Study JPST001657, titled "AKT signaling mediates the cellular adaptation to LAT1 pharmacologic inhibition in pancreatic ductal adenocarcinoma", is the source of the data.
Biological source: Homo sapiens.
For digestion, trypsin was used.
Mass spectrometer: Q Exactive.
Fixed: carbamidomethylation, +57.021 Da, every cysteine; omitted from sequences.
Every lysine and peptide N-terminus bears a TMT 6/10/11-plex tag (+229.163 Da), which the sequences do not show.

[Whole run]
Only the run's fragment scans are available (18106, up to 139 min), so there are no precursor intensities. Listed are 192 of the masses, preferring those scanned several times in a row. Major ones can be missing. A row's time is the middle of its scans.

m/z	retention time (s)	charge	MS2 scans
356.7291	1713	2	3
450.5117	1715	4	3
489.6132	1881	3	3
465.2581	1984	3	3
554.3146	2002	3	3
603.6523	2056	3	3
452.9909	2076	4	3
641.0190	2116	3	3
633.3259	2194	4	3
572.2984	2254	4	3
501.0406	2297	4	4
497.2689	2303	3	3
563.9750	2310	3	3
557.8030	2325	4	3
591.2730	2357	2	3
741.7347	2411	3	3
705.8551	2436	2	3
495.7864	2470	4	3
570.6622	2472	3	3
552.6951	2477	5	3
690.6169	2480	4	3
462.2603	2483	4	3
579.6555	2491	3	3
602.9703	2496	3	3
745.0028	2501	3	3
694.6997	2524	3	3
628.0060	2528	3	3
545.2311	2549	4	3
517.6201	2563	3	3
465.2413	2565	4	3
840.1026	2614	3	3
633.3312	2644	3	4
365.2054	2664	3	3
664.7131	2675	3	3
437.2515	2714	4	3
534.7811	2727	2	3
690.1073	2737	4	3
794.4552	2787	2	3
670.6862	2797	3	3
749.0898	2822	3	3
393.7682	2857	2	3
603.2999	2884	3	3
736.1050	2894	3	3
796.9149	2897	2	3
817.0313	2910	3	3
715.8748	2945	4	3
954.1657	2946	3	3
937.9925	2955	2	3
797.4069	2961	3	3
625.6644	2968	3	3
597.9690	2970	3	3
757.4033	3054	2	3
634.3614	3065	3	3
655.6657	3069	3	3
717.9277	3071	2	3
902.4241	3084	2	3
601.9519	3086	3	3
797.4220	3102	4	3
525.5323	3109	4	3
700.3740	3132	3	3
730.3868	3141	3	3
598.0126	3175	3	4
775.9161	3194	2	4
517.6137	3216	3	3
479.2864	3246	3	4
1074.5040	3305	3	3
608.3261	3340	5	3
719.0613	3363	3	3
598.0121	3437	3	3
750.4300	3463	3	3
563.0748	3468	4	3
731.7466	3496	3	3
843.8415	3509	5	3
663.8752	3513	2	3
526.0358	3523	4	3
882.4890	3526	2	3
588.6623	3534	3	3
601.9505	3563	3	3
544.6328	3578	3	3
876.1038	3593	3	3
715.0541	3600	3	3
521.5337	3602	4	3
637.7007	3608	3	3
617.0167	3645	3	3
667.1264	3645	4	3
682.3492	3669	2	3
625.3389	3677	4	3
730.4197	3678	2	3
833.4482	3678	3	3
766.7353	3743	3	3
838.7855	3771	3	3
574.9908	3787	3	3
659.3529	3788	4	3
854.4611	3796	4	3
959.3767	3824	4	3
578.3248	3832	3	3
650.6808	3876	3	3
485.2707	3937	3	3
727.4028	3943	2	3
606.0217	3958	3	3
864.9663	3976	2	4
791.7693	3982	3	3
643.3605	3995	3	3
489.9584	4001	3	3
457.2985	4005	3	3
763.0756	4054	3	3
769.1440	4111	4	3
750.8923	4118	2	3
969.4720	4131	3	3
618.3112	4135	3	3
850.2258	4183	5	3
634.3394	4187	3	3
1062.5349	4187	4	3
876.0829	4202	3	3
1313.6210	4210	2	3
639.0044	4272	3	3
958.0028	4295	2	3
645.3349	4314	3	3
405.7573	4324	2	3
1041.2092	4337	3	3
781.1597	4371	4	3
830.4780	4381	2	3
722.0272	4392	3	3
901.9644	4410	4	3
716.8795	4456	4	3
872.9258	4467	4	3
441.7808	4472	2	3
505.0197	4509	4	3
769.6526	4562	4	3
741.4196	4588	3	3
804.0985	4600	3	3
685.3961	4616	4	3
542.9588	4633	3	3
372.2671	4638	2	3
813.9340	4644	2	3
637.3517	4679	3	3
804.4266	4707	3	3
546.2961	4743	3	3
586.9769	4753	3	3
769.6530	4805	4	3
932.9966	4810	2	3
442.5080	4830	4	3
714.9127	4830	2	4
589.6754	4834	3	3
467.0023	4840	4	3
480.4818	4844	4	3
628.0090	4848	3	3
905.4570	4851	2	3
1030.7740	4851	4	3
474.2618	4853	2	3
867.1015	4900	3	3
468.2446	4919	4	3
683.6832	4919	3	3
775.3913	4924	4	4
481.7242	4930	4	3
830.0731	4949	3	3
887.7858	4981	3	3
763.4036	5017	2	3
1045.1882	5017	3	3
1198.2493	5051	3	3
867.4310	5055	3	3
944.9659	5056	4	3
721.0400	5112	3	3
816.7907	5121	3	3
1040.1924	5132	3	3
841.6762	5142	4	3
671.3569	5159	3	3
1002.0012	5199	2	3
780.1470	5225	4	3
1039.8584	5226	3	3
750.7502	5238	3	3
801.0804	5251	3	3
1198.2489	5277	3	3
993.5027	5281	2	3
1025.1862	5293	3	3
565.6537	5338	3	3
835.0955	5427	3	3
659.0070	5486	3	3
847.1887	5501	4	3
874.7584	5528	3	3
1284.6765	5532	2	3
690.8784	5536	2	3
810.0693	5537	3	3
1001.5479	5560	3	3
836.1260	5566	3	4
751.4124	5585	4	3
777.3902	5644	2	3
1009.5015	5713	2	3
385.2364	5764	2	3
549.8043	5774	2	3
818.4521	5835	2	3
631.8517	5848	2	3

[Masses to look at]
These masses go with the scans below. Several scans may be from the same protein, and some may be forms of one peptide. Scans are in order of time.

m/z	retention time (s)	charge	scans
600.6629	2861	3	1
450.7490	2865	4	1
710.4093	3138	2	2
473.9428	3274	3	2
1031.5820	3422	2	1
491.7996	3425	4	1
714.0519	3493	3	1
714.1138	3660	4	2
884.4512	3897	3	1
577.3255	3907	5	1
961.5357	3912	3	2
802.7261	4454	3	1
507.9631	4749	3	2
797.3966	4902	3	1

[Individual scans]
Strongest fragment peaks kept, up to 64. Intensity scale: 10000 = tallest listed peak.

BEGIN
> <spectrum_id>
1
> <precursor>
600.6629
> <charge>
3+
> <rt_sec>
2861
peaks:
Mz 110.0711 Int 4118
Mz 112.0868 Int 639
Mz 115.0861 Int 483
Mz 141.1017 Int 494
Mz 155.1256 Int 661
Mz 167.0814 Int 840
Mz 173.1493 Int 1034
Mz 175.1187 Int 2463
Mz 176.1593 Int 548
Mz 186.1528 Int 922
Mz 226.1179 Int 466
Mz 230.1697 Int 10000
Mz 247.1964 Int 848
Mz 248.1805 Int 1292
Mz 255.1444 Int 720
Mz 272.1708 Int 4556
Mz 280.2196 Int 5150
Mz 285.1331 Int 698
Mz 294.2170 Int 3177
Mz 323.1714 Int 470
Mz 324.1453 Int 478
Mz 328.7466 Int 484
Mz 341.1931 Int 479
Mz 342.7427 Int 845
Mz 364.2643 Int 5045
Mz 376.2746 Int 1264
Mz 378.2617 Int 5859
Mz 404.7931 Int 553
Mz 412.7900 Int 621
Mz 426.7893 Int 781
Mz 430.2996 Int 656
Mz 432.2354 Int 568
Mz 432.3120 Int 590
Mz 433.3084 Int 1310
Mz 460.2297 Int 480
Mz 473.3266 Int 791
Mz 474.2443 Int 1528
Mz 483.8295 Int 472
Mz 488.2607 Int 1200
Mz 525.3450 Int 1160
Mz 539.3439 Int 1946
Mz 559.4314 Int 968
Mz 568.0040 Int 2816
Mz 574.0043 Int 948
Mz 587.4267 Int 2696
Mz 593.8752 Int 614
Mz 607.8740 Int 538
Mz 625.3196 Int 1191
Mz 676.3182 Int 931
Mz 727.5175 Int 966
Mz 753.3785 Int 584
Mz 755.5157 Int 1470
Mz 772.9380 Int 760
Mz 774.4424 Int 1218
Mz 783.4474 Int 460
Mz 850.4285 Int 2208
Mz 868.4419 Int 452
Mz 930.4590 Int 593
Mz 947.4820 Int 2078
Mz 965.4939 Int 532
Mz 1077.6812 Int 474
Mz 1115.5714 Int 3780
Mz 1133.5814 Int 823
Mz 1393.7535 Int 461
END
ID: KPAPPQHFS[Phospho]PR - confident, 99%
Protein: Ubiquitin carboxyl-terminal hydrolase 36 (USP36, Q9P275)
Labelled peaks:
ion	m/z
H immonium	110.0711
R-NH3 immonium	112.0868
y1	175.1187
int(PQ)	226.1179
intact tag	230.1697
y2-NH3	255.1444
y2	272.1708
int(HF)	285.1331
b1++	294.2170
int(PPQ)	323.1714
y3-H3PO4	341.1931
b2++	342.7427
b3++	378.2617
b4++	426.7893
int(PPQH)	460.2297
y8-H3PO4++	474.2443
y4-H3PO4	488.2607
b6++	539.3439
a1	559.4314
precursor-H3PO4+++	568.0040
b1	587.4267
b7++	607.8740
y5-H3PO4	625.3196
a3	727.5175
y6-H3PO4	753.3785
b3	755.5157
y7-H3PO4	850.4285
y8-H3PO4	947.4820
b6	1077.6812
y10-H3PO4	1115.5714

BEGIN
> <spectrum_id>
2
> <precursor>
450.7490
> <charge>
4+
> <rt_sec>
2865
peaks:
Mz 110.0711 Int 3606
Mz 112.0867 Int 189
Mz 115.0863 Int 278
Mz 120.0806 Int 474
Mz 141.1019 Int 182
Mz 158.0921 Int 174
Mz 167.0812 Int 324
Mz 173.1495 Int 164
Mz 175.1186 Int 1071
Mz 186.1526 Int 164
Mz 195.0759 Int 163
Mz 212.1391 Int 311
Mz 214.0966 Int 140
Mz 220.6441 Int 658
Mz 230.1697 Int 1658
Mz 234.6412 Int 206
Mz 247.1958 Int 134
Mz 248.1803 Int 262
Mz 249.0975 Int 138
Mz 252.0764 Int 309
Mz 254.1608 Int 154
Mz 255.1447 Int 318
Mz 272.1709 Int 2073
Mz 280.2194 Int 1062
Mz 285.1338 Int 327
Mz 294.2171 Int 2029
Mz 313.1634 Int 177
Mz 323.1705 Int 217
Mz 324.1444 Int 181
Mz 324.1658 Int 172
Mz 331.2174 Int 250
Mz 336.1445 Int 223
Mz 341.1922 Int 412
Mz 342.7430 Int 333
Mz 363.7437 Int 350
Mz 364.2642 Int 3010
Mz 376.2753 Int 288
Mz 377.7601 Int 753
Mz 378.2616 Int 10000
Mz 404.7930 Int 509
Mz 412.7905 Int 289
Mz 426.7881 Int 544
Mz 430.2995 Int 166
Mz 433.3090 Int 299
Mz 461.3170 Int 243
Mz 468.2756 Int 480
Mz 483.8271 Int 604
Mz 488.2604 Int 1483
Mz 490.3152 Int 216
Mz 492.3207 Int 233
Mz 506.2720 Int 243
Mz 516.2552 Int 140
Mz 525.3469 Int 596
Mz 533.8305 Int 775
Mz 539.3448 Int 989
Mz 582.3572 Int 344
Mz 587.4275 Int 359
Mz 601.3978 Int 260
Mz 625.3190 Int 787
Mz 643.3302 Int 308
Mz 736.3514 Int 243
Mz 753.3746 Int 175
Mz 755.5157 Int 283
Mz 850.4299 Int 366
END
The same neutral mass as scan 1, at another charge and at about the same time. Shared peaks include scan 1's b1++, b2++, b3, b3++, b4++, b6++, y1 and y2.
ID: KPAPPQHFS[Phospho]PR - confident, 99%
Protein: Ubiquitin carboxyl-terminal hydrolase 36 (USP36, Q9P275)
Labelled peaks:
ion	m/z
H immonium	110.0711
R-NH3 immonium	112.0867
F immonium	120.0806
y1-NH3	158.0921
y1	175.1186
intact tag	230.1697
y2-H2O	254.1608
y2-NH3	255.1447
y2	272.1709
int(HF)	285.1338
b1++	294.2171
y5-H3PO4++	313.1634
int(PPQ)	323.1705
y3-H3PO4	341.1922
b2++	342.7430
b3++	378.2616
b4++	426.7881
y4-H3PO4	488.2604
b6++	539.3448
b1	587.4275
y5-H3PO4	625.3190
y6-H3PO4	753.3746
b3	755.5157
y7-H3PO4	850.4299

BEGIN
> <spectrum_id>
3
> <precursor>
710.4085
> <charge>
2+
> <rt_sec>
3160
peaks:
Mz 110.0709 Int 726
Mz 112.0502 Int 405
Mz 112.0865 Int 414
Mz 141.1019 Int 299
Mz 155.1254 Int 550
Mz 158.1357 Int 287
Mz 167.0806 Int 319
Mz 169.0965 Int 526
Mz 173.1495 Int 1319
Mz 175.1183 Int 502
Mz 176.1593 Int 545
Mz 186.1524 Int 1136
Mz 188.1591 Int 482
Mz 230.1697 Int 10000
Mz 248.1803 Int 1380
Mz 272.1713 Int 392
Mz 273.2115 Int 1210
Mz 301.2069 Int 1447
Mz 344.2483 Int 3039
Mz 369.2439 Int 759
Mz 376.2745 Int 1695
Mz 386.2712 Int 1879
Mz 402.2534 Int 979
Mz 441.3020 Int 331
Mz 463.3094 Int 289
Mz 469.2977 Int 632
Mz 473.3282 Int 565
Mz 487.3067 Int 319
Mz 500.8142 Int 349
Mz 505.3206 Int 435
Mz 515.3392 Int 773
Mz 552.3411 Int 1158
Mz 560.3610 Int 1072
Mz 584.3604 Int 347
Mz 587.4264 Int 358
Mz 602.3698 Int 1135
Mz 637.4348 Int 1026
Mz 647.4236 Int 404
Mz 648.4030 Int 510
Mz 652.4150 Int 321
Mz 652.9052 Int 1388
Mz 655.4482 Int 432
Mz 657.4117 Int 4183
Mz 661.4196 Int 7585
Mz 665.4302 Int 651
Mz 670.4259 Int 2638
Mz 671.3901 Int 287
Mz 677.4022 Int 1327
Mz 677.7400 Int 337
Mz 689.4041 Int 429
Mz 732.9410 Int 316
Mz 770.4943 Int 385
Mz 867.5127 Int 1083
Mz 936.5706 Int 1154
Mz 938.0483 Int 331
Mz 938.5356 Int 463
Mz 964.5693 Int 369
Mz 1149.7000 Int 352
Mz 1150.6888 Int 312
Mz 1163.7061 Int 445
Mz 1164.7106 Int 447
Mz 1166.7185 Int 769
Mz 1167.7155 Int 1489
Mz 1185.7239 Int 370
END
ID: RPS[Phospho]LPPSK - confident, 99%
Protein: Zinc finger CCCH domain-containing protein 14 (ZC3H14, Q6PJT7)
Labelled peaks:
ion	m/z
R-NH3 immonium	112.0865
intact tag	230.1697
y1	376.2745
b1	386.2712
y2	463.3094
b3-H3PO4	552.3411
y3	560.3610
y4	657.4117
precursor-H3PO4++	661.4196
b4-H3PO4	665.4302
y5	770.4943
y7-H3PO4	936.5706

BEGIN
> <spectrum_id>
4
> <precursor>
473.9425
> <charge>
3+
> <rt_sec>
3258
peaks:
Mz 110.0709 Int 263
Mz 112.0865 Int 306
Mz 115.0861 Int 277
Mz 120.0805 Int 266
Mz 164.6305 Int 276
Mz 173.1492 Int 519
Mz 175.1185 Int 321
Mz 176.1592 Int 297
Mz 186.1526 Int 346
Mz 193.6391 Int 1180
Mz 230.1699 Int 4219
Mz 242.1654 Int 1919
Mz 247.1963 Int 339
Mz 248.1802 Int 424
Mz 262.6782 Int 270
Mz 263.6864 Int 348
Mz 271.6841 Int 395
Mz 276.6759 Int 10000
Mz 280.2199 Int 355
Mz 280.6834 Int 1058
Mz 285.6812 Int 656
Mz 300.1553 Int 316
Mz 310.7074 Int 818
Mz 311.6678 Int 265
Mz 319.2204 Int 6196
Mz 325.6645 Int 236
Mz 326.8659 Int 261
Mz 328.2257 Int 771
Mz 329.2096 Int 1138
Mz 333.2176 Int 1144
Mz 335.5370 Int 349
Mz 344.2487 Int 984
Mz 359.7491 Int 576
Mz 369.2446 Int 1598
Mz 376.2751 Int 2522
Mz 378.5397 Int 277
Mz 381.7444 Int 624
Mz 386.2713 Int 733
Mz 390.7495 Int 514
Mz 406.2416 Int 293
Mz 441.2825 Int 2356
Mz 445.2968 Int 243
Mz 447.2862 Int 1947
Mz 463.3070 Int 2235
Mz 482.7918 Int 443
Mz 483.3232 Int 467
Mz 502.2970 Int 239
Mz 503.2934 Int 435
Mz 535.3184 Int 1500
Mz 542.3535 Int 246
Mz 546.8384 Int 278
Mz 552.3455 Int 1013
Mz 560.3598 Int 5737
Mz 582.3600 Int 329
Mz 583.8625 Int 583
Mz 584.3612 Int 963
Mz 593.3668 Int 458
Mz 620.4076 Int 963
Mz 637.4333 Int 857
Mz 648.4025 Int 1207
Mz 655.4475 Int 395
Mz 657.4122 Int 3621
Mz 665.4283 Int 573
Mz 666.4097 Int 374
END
Same neutral mass as scan 3, at another charge, but 2 min later. Shared peaks include that scan's b1, y1, y2, y3 and y4.
ID: RPS[Phospho]LPPSK - confident, 99%
Protein: Zinc finger CCCH domain-containing protein 14 (ZC3H14, Q6PJT7)
Labelled peaks:
ion	m/z
R-NH3 immonium	112.0865
b1++	193.6391
intact tag	230.1699
b2++	242.1654
b3-H3PO4++	276.6759
y3++	280.6834
b3++	325.6645
y4++	329.2096
b4-H3PO4++	333.2176
y1	376.2751
b5-H3PO4++	381.7444
b1	386.2713
precursor-H3PO4+++	441.2825
y2-H2O	445.2968
y2	463.3070
b2	483.3232
y3-H2O	542.3535
b3-H3PO4	552.3455
y3	560.3598
y4	657.4122
b4-H3PO4	665.4283

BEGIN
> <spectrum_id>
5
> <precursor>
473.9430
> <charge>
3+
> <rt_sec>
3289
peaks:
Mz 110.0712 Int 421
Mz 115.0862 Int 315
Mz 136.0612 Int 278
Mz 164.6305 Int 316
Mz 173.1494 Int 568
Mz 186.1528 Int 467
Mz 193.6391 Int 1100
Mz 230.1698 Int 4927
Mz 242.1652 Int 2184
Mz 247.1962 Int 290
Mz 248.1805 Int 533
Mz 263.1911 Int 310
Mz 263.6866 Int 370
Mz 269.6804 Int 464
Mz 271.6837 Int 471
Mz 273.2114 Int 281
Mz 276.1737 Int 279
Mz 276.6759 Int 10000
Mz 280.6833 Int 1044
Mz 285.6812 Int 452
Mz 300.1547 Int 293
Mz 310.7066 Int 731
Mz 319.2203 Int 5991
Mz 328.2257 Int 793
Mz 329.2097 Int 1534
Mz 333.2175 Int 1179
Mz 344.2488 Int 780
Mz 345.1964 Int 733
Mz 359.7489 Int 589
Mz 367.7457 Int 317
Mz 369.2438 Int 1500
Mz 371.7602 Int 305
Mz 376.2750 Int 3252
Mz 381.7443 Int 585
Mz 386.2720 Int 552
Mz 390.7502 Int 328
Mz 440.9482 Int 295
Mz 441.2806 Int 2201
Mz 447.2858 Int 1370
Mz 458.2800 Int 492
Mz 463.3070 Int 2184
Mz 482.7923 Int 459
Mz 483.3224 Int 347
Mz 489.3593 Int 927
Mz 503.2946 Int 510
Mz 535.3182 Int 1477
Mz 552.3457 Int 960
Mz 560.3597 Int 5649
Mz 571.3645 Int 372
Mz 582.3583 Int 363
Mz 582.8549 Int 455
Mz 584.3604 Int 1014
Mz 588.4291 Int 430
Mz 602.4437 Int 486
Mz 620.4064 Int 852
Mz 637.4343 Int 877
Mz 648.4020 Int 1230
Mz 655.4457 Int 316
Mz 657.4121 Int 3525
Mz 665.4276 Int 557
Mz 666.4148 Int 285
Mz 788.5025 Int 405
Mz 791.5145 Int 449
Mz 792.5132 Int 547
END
Same precursor as scan 4. The peaks in common include scan 4's b2, b2++, y1, y2, y3, y3++, y4 and y4++.
ID: RPS[Phospho]LPPSK - confident, 99%
Protein: Zinc finger CCCH domain-containing protein 14 (ZC3H14, Q6PJT7)
Labelled peaks:
ion	m/z
b1++	193.6391
intact tag	230.1698
b2++	242.1652
b3-H3PO4++	276.6759
y3++	280.6833
y4++	329.2097
b4-H3PO4++	333.2175
y1	376.2750
b5-H3PO4++	381.7443
b1	386.2720
precursor-H3PO4+++	441.2806
y2	463.3070
b2	483.3224
b3-H3PO4	552.3457
y3	560.3597
y4	657.4121
b4-H3PO4	665.4276

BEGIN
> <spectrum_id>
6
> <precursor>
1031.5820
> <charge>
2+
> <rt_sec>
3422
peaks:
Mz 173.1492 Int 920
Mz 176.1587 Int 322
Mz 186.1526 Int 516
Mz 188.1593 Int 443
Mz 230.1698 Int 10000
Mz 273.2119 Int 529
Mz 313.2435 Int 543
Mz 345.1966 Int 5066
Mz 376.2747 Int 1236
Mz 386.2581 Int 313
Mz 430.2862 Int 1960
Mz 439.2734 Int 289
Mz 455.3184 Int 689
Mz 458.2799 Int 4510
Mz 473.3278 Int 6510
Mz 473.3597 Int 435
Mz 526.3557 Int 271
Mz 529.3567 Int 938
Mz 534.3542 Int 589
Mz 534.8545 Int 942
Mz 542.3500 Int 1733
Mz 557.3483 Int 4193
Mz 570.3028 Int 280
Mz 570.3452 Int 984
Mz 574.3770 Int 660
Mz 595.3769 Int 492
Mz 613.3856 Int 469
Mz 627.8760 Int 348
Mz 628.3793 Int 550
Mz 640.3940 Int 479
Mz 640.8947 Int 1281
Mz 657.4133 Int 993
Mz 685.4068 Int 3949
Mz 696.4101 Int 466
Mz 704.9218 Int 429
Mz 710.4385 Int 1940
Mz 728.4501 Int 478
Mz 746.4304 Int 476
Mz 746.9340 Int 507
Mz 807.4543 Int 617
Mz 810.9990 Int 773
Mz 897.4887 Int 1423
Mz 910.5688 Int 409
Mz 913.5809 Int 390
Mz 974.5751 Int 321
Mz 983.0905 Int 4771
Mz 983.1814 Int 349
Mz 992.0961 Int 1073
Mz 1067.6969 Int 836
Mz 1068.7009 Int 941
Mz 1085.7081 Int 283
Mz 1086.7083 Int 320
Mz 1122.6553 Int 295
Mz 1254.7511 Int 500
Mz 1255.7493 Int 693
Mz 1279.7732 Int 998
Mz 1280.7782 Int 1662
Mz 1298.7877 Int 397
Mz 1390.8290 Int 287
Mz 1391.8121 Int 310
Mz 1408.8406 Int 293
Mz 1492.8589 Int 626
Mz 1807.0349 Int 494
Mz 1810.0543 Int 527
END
ID: DLVQPDKPAS[Phospho]PK - confident, 99%
Protein: Zinc finger CCCH domain-containing protein 14 (ZC3H14, Q6PJT7)
Labelled peaks:
ion	m/z
intact tag	230.1698
b1	345.1966
y1	376.2747
a2	430.2862
y2-H2O	455.3184
b2	458.2799
y2	473.3278
int(KPA)	526.3557
a3	529.3567
y6-H3PO4++	534.3542
y3-H3PO4	542.3500
b3	557.3483
int(PDK)	570.3452
y4-H3PO4	613.3856
b7++	627.8760
y8-H3PO4++	640.3940
a4	657.4133
b4	685.4068
y5-H3PO4	710.4385
b10-H3PO4++	746.4304
b10-H3PO4++ M+1	746.9340
b6	897.4887
y6-H3PO4	1067.6969
y6-H3PO4 M+1	1068.7009
b7	1254.7511
b7 M+1	1255.7493
y8-H3PO4	1279.7732

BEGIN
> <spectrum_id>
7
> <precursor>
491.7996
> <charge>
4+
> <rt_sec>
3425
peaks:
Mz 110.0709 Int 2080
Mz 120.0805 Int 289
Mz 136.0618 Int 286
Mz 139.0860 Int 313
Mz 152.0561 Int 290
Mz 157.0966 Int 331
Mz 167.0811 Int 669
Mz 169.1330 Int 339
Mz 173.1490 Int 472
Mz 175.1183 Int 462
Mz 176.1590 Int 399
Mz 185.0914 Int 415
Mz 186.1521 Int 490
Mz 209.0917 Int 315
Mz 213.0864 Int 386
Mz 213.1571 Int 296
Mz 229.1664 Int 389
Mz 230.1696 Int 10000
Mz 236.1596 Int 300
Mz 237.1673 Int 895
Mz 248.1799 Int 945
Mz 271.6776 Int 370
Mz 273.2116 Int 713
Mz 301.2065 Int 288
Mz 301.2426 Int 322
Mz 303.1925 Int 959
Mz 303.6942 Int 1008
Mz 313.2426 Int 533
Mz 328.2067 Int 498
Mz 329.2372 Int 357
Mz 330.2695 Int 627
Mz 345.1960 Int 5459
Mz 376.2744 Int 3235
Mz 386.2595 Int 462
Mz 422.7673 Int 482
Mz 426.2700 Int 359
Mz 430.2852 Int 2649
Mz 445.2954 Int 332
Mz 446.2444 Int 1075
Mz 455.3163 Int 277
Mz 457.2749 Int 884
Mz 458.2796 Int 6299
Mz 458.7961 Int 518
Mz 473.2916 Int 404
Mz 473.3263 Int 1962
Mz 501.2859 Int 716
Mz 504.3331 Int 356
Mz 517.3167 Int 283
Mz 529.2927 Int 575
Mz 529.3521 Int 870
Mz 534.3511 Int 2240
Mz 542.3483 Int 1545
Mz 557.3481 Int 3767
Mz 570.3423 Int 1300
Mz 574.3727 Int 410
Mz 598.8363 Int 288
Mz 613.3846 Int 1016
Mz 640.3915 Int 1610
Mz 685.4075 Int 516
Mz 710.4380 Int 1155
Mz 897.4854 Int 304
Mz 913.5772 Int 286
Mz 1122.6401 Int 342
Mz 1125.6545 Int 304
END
Compared with scan 6, the neutral mass is about 97.98 Da lighter. Recurring here: that scan's b1, b2, b3, b4, b6, y1 and y2.
ID: DLVQPDKPAS[Dehydrated]PK - probable, 90%
Protein: Zinc finger CCCH domain-containing protein 14 (ZC3H14, Q6PJT7)
Labelled peaks:
ion	m/z
int(S[Dehydrated]P-CO)	139.0860
int(S[Dehydrated]P)	167.0811
int(PD-CO)	185.0914
int(PD)	213.0864
int(LV)	213.1571
intact tag	230.1696
y2++	237.1673
y3++	271.6776
b1	345.1960
y1	376.2744
a2	430.2852
int(DK-CO)	445.2954
y2-H2O	455.3163
b2	458.2796
int(DK)	473.2916
y2	473.3263
a3	529.3521
y6++	534.3511
y3	542.3483
b3	557.3481
int(PDK)	570.3423
y4	613.3846
y8++	640.3915
b4	685.4075
y5	710.4380
b6	897.4854

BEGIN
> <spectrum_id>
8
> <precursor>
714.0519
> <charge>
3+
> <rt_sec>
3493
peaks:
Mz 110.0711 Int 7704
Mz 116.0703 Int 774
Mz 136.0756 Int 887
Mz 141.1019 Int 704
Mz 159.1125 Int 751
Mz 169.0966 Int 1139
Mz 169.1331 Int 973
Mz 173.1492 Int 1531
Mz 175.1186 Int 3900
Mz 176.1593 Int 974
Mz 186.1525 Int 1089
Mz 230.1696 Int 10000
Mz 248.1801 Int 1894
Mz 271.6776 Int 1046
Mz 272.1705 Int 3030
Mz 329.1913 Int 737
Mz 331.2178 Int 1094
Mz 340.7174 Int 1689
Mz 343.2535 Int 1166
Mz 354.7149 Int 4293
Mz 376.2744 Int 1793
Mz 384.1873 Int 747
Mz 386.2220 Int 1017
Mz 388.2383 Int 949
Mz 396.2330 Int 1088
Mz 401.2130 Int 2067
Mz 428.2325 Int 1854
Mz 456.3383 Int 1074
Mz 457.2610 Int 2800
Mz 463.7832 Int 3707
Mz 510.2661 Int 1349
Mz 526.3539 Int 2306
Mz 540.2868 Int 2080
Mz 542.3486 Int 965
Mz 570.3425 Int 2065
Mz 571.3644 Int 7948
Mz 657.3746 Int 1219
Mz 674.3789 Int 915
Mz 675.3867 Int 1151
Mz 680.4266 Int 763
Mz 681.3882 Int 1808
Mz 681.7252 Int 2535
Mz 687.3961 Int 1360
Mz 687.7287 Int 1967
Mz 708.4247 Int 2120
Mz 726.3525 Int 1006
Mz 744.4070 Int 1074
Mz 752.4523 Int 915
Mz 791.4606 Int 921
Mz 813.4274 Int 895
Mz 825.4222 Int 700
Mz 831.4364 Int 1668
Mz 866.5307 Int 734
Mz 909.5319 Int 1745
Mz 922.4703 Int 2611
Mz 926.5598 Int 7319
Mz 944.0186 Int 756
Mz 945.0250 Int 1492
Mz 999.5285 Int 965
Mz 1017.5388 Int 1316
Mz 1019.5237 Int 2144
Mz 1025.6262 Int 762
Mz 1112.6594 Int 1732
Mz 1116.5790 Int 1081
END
ID: TGS[Phospho]ISSSVSVPAKPER - likely, 70%; else TGSISS[Phospho]SVSVPAKPER - unlikely, 10%; else TGSIS[Phospho]SSVSVPAKPER - unlikely, 10%; else TGSISSS[Phospho]VSVPAKPER - unlikely, 10%
Protein: Zinc finger CCCH domain-containing protein 14 (ZC3H14, Q6PJT7)
Labelled peaks, taking the likeliest candidate:
ion	m/z
y1	175.1186
intact tag	230.1696
b1	331.2178
y3-NH3	384.1873
b2	388.2383
y3	401.2130
b3-H3PO4	457.2610
y6++	463.7832
int(PAK)	526.3539
b4-H3PO4	570.3425
b5-H3PO4	657.3746
precursor-H3PO4+++	681.3882
precursor-H3PO4+++ M+1	681.7252
b6-H3PO4	744.4070
int(PAKPE)	752.4523
b7-H3PO4	831.4364
y6-NH3	909.5319
y6	926.5598
b9-H3PO4	1017.5388
y7	1025.6262
y8	1112.6594

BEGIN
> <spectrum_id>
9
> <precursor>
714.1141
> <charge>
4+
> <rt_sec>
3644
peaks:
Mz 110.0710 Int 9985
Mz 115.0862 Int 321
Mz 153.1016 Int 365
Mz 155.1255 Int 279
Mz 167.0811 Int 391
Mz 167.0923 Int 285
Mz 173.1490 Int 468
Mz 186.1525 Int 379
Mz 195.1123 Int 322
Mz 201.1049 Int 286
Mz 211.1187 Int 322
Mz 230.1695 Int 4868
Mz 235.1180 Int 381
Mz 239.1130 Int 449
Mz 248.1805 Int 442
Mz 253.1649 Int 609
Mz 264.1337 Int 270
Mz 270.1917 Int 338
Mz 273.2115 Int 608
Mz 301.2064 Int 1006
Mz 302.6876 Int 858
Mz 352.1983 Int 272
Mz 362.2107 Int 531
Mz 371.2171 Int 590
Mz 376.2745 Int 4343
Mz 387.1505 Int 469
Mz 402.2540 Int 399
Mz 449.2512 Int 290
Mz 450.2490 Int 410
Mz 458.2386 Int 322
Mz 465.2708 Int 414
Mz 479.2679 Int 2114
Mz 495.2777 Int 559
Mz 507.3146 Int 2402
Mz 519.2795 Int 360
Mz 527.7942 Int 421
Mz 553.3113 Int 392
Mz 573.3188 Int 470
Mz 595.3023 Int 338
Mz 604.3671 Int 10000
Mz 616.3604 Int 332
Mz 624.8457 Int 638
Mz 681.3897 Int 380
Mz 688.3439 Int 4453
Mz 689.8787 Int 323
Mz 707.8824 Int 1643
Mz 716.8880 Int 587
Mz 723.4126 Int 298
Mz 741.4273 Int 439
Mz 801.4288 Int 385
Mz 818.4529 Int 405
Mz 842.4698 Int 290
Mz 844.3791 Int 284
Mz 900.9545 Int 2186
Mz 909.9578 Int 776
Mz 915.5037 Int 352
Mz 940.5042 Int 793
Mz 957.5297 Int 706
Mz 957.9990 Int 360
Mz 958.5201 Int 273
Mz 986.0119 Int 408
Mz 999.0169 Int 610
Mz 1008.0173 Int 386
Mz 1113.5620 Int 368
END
ID: ATGNDLRPPPPS[Phospho]PSSDLTHPMK - likely, 70%; else ATGNDLRPPPPSPSS[Phospho]DLTHPMK - unlikely, 20%; else ATGNDLRPPPPSPS[Phospho]SDLTHPMK - unlikely, 10%
Protein: Ubiquitin carboxyl-terminal hydrolase 36 (USP36, Q9P275)
Labelled peaks, taking the likeliest candidate:
ion	m/z
H immonium	110.0710
int(PP)	195.1123
int(TH-CO)	211.1187
intact tag	230.1695
int(HP)	235.1180
int(TH)	239.1130
int(LR)	270.1917
a1	273.2115
b1	301.2064
y3++	302.6876
int(LTH)	352.1983
y4++	371.2171
y1	376.2745
int(PSSD)	387.1505
b2	402.2540
int(LTHP)	449.2512
b7++	479.2679
y2	507.3146
b8-NH3++	519.2795
b8++	527.7942
b4	573.3188
y3	604.3671
b10++	624.8457
b5	688.3439
b12-H3PO4++	707.8824
y4-H2O	723.4126
y4	741.4273
b6	801.4288
y5	842.4698
b16-H3PO4++	900.9545
b7-NH3	940.5042
b7	957.5297
b18-H3PO4++	1008.0173

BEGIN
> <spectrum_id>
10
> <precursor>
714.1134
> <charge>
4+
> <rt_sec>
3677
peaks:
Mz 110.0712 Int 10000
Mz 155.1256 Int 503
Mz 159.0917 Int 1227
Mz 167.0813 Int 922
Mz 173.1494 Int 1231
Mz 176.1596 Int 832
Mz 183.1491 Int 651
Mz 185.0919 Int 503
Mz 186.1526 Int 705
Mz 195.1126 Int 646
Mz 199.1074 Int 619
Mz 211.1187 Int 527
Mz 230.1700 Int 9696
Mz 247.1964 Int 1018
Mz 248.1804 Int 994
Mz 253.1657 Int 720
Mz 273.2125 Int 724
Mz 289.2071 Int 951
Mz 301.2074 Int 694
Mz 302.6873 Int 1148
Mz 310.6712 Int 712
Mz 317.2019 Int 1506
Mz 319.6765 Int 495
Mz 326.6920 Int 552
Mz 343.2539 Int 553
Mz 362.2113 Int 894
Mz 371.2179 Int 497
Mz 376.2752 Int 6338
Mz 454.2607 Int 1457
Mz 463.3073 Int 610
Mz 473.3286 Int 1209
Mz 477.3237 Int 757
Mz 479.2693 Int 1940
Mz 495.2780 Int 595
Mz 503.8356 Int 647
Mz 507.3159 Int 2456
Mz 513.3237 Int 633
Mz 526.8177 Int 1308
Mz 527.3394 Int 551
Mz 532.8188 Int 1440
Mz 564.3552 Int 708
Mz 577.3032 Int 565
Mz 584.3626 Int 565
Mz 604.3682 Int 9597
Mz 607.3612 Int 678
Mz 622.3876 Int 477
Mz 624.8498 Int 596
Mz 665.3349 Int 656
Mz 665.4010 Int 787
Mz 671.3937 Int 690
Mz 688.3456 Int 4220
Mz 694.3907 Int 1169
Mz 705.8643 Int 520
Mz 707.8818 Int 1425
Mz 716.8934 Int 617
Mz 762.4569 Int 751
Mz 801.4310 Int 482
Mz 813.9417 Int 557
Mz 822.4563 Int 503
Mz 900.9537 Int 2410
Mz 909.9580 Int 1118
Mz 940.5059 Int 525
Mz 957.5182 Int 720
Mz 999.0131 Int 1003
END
ID: ATGNDLRPPPPS[Phospho]PSSDLTHPMK - likely, 65%; else ATGNDLRPPPPSPSS[Phospho]DLTHPMK - unlikely, 15%; else ATGNDLRPPPPSPS[Phospho]SDLTHPMK - unlikely, 10%
Protein: Ubiquitin carboxyl-terminal hydrolase 36 (USP36, Q9P275)
Labelled peaks, taking the likeliest candidate:
ion	m/z
H immonium	110.0712
int(PS-H2O)	167.0813
int(PS)	185.0919
int(PP)	195.1126
intact tag	230.1700
a1	273.2125
b1	301.2074
y3++	302.6873
y4++	371.2179
y1	376.2752
b7++	479.2693
y2	507.3159
y3	604.3682
b10++	624.8498
b5	688.3456
y11-H3PO4++	705.8643
b12-H3PO4++	707.8818
b6	801.4310
b16-H3PO4++	900.9537
b7-NH3	940.5059

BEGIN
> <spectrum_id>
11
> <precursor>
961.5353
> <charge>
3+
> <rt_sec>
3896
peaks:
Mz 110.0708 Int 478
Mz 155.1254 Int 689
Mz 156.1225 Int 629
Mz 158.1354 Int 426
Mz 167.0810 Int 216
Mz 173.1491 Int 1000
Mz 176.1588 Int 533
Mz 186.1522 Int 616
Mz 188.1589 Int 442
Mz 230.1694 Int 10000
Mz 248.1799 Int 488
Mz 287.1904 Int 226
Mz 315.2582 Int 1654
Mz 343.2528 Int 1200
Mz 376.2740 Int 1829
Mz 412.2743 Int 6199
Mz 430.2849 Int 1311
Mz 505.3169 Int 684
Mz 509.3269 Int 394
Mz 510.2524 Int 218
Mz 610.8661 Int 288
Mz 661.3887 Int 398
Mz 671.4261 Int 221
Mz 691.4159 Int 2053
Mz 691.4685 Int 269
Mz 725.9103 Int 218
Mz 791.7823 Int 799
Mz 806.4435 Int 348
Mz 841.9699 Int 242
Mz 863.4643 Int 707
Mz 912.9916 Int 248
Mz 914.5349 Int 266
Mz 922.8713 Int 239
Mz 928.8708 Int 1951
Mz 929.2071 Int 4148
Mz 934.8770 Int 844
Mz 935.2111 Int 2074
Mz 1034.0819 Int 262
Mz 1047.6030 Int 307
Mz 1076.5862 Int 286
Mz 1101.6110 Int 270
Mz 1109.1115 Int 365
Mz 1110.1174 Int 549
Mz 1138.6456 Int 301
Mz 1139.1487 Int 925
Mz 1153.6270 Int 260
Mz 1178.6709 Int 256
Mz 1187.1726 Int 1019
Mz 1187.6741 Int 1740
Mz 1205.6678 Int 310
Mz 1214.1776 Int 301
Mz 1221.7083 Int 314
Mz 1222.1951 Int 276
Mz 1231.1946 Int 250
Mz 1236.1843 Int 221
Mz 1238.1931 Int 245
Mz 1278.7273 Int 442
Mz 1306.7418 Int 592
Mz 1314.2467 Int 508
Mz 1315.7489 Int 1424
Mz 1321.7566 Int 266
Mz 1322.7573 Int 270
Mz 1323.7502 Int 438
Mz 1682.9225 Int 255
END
ID: IS[Phospho]PPIKEEETKGDSVEK - confident, 99%
Protein: Zinc finger CCCH domain-containing protein 14 (ZC3H14, Q6PJT7)
Labelled peaks:
ion	m/z
intact tag	230.1694
a1	315.2582
b1	343.2528
y1	376.2740
b2-H3PO4	412.2743
y2	505.3169
b3-H3PO4	509.3269
b2	510.2524
y7++	610.8661
y8++	661.3887
y4	691.4159
y9++	725.9103
y15+++	791.7823
y5	806.4435
y6	863.4643
precursor-H3PO4+++	928.8708
precursor-H3PO4+++ M+1	929.2071
b13-H3PO4++	1047.6030
y14++	1138.6456
y15-NH3++	1178.6709
y15++	1187.1726
y15++ M+1	1187.6741
y8	1321.7566
y8 M+1	1322.7573

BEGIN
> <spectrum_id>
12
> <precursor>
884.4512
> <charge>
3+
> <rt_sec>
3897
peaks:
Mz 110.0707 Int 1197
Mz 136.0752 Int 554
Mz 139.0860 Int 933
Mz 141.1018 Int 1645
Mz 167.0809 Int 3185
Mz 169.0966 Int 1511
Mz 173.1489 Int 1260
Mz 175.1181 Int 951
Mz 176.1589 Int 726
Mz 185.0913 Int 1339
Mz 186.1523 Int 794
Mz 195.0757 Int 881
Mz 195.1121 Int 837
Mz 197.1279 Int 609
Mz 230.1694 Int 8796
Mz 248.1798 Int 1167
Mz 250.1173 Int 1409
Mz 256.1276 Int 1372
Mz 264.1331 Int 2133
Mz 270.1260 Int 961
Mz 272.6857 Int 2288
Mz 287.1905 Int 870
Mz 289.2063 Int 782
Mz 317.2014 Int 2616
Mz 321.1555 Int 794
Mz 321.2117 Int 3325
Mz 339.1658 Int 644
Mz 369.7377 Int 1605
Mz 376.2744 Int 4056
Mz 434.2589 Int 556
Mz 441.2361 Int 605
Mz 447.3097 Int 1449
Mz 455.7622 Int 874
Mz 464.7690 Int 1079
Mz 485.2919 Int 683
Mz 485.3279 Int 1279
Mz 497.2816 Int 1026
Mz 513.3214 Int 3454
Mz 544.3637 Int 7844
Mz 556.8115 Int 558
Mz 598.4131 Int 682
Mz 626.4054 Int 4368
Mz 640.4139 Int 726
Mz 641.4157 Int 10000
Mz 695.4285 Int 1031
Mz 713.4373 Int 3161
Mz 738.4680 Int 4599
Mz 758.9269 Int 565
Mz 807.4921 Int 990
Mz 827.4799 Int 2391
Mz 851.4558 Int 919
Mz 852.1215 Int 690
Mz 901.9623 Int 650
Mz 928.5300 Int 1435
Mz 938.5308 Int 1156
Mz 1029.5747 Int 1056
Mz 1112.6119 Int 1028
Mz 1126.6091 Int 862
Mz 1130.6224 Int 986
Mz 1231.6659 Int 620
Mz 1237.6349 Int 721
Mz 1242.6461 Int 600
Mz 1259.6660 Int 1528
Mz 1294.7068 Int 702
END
ID: SPVLSNTTTEPASTMS[Phospho]PPPAK - probable, 95%
Protein: Ubiquitin carboxyl-terminal hydrolase 36 (USP36, Q9P275)
Labelled peaks:
ion	m/z
int(PA-CO)	141.1018
int(PA)	169.0966
int(PP)	195.1121
int(PV)	197.1279
intact tag	230.1694
int(PAS)	256.1276
y3++	272.6857
a1	289.2063
b1	317.2014
y4++	321.2117
y5++	369.7377
y1	376.2744
y2	447.3097
a3	485.3279
b3	513.3214
y3	544.3637
a4	598.4131
b4	626.4054
y4	641.4157
b5-H2O	695.4285
b5	713.4373
y5	738.4680
y6-H3PO4	807.4921
b6	827.4799
b7	928.5300
y7-H3PO4	938.5308
b8	1029.5747
b9-H2O	1112.6119
y9-H3PO4	1126.6091
b9	1130.6224
a10	1231.6659
b10-NH3	1242.6461
b10	1259.6660
y11-H3PO4	1294.7068

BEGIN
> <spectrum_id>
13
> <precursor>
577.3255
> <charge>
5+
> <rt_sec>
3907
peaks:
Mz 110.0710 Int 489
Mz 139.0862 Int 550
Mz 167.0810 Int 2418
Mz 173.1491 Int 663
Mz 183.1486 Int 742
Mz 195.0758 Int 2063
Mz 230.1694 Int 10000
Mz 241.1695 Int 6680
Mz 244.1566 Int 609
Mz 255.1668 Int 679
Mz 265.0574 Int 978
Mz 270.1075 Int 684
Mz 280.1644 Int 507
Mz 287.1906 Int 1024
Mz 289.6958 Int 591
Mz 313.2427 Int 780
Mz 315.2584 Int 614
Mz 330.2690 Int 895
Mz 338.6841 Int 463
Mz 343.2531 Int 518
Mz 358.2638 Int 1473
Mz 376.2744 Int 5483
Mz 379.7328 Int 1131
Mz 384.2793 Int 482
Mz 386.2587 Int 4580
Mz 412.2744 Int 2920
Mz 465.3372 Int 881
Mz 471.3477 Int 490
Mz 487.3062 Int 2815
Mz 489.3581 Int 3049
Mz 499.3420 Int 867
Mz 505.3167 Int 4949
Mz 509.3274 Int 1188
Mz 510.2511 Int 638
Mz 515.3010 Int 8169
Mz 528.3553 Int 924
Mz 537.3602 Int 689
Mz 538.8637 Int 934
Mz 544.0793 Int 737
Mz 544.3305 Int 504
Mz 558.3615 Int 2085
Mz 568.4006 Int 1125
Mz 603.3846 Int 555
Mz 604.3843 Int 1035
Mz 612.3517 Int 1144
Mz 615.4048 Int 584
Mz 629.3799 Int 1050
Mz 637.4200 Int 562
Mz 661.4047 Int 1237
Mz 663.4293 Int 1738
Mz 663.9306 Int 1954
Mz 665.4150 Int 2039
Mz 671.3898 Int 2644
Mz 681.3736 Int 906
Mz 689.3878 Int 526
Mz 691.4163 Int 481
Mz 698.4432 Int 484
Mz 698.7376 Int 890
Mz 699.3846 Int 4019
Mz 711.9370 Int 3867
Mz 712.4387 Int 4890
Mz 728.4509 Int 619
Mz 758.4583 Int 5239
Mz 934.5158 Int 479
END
The same neutral mass as scan 11, in a different charge state and at about the same time. Shared peaks include scan 11's b1, b2, y1, y2 and y4.
ID: IS[Phospho]PPIKEEETKGDSVEK - confident, 99%
Protein: Zinc finger CCCH domain-containing protein 14 (ZC3H14, Q6PJT7)
Labelled peaks:
ion	m/z
intact tag	230.1694
y2-H2O++	244.1566
a1	315.2584
b1	343.2531
y1-H2O	358.2638
y1	376.2744
b2-H3PO4	412.2744
y2-H2O	487.3062
y2	505.3167
b3-H3PO4	509.3274
b2	510.2511
b6-H3PO4++	538.8637
int(PIK)	568.4006
b7-H3PO4++	603.3846
y3	604.3843
y12+++	689.3878
y4	691.4163

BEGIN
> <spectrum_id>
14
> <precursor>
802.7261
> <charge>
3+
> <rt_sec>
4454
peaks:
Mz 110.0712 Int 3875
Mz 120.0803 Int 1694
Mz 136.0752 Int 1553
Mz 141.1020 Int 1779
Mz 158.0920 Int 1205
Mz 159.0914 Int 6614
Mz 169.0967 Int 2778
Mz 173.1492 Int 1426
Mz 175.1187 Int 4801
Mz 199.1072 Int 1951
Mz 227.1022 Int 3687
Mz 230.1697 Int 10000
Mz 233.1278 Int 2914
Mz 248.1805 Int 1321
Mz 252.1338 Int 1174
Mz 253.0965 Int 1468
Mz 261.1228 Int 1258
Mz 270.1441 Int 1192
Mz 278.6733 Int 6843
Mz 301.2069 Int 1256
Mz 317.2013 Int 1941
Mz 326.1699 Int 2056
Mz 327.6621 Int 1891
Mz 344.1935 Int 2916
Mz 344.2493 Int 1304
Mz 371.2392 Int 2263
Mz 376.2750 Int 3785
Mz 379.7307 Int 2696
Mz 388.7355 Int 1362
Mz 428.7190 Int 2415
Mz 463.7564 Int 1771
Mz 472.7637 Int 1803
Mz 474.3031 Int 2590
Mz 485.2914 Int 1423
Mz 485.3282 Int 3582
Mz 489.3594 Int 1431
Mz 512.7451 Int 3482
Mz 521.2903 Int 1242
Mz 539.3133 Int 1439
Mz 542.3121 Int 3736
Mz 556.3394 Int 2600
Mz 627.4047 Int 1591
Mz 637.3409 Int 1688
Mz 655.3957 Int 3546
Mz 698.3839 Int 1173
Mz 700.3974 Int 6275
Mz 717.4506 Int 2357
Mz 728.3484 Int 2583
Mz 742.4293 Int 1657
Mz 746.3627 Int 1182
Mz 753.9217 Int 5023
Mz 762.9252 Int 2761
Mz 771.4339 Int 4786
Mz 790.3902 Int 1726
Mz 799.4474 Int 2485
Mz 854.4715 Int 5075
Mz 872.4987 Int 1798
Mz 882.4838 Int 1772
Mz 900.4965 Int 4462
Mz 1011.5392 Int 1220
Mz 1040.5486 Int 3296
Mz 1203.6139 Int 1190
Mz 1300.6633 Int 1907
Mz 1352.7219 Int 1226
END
ID: RST[Phospho]MVGTPYWM[Oxidation]APEVVTR - likely, 65%; else RS[Phospho]TMVGTPYWM[Oxidation]APEVVTR - unlikely, 25%
Protein: Serine/threonine-protein kinase PAK 2 (PAK2, Q13177) (or a close relative)
Labelled peaks, taking the likeliest candidate:
ion	m/z
Y immonium	136.0752
y1-NH3	158.0920
W immonium	159.0914
y1	175.1187
intact tag	230.1697
b3-H3PO4++	278.6733
int(PEV)	326.1699
b3++	327.6621
b4-H3PO4++	344.1935
b7-H3PO4++	472.7637
y4	474.3031
b7-H2O++	512.7451
b8-H3PO4++	521.2903
b3-H3PO4	556.3394
y6	700.3974
y7	771.4339
y8-CH4SO	854.4715
y9-CH4SO	1040.5486
y10-CH4SO	1203.6139
y11-CH4SO	1300.6633

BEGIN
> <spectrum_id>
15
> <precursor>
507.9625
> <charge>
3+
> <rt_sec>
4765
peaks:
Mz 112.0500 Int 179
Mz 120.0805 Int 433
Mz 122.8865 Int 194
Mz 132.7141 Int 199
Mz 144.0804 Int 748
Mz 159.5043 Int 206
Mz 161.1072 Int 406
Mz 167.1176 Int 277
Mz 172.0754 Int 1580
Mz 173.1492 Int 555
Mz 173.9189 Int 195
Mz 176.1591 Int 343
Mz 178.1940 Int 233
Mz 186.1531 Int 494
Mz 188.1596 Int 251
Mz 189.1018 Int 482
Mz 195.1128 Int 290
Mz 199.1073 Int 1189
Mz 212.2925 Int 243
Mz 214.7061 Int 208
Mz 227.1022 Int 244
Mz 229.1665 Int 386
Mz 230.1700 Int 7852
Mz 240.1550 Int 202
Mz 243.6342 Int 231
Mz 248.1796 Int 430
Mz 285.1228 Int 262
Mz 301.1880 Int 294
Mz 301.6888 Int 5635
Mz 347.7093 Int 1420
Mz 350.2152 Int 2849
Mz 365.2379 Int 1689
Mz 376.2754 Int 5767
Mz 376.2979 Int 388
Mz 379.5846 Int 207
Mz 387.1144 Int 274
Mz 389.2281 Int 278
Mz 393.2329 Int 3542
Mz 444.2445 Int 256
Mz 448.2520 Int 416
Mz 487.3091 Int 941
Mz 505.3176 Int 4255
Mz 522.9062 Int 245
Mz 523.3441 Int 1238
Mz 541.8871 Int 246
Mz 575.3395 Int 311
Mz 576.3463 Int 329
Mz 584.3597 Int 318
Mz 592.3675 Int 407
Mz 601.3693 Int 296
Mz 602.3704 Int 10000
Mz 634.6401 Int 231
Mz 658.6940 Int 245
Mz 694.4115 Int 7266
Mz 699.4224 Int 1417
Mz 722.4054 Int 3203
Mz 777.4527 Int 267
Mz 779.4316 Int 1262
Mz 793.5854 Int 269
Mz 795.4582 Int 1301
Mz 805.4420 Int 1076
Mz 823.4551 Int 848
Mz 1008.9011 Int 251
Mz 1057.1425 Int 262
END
ID: YLS[Dehydrated]FTPPEK - likely, 80%
Protein: Serine/threonine-protein kinase PAK 2 (PAK2, Q13177), if the peptide is right
Labelled peaks:
ion	m/z
F immonium	120.0805
int(PP-CO)	167.1176
int(PP)	195.1128
int(TP)	199.1073
int(PE)	227.1022
intact tag	230.1700
y3++	301.6888
y4++	350.2152
a1	365.2379
y1	376.2754
b1	393.2329
y2-H2O	487.3091
y2	505.3176
b3	575.3395
y3-H2O	584.3597
y3	602.3704
a4	694.4115
y4	699.4224
b4	722.4054
a5	795.4582
b5-H2O	805.4420
b5	823.4551

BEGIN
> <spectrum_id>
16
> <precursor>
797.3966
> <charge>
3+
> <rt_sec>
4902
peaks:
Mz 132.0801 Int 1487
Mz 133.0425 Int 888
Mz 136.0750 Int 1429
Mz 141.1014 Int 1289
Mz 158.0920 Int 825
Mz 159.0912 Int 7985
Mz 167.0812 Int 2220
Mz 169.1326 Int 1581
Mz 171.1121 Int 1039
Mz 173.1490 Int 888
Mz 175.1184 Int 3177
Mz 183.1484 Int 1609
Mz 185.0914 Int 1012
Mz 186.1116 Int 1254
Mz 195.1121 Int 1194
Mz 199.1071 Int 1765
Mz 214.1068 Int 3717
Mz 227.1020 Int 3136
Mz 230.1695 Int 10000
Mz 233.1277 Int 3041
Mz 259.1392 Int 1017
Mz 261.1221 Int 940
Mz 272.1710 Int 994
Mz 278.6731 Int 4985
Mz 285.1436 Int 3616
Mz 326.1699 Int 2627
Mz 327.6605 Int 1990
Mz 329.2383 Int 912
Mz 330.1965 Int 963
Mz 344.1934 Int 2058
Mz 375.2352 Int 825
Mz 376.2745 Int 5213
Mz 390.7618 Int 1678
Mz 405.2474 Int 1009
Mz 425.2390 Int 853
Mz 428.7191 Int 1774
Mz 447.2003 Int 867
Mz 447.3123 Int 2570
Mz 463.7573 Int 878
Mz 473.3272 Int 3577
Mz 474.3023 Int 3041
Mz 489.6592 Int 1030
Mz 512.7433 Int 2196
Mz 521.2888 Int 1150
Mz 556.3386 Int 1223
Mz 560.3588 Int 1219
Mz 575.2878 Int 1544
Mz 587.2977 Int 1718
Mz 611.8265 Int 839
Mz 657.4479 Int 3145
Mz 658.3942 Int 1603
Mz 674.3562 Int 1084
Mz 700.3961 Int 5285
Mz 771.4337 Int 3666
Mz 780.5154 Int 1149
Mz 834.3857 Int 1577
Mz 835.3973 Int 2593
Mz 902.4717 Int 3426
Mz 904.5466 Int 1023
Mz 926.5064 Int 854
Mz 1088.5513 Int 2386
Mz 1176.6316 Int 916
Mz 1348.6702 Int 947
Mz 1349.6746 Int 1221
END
ID: RST[Phospho]MVGTPYWMAPEVVTR - likely, 70%; else RS[Phospho]TMVGTPYWMAPEVVTR - unlikely, 20%
Protein: Serine/threonine-protein kinase PAK 2 (PAK2, Q13177) (or a close relative)
Labelled peaks, taking the likeliest candidate:
ion	m/z
Y immonium	136.0750
y1-NH3	158.0920
W immonium	159.0912
y1	175.1184
intact tag	230.1695
y2-NH3	259.1392
b3-H3PO4++	278.6731
int(PEV)	326.1699
b3++	327.6605
b4-H3PO4++	344.1934
y3	375.2352
int(PEVV)	425.2390
int(PYW)	447.2003
y4	474.3023
b7-H2O++	512.7433
b8-H3PO4++	521.2888
b3-H3PO4	556.3386
y6	700.3961
y7	771.4337
y8	902.4717
y9	1088.5513
y11	1348.6702
y11 M+1	1349.6746

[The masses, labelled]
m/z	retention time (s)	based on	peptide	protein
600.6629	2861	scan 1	KPAPPQHFS[Phospho]PR	USP36
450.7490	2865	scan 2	KPAPPQHFS[Phospho]PR	USP36
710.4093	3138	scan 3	RPS[Phospho]LPPSK	ZC3H14
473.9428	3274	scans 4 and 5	RPS[Phospho]LPPSK	ZC3H14
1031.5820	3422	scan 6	DLVQPDKPAS[Phospho]PK	ZC3H14
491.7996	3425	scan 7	DLVQPDKPAS[Dehydrated]PK	ZC3H14
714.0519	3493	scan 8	TGS[Phospho]ISSSVSVPAKPER (site uncertain)	ZC3H14
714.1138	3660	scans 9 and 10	ATGNDLRPPPPS[Phospho]PSSDLTHPMK (site uncertain)	USP36
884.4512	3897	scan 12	SPVLSNTTTEPASTMS[Phospho]PPPAK	USP36
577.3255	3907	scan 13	IS[Phospho]PPIKEEETKGDSVEK	ZC3H14
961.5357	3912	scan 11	IS[Phospho]PPIKEEETKGDSVEK	ZC3H14
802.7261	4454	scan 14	RST[Phospho]MVGTPYWM[Oxidation]APEVVTR (site uncertain)	PAK2 (or a close relative)
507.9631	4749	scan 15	YLS[Dehydrated]FTPPEK (uncertain)	PAK2, if the peptide is right
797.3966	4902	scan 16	RST[Phospho]MVGTPYWMAPEVVTR (site uncertain)	PAK2 (or a close relative)

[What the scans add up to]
- Scans 1, 2, 9, 10 and 12: 3 peptides of Ubiquitin carboxyl-terminal hydrolase 36 (USP36, Q9P275). These scans cover residues 538-548, 667-687 and 702-723 of its 1123 residues.
- Scans 3, 4, 5, 6, 7, 8, 11 and 13: 4 peptides of Zinc finger CCCH domain-containing protein 14 (ZC3H14, Q6PJT7). These scans cover residues 325-348, 408-424 and 506-517 of its 736 residues.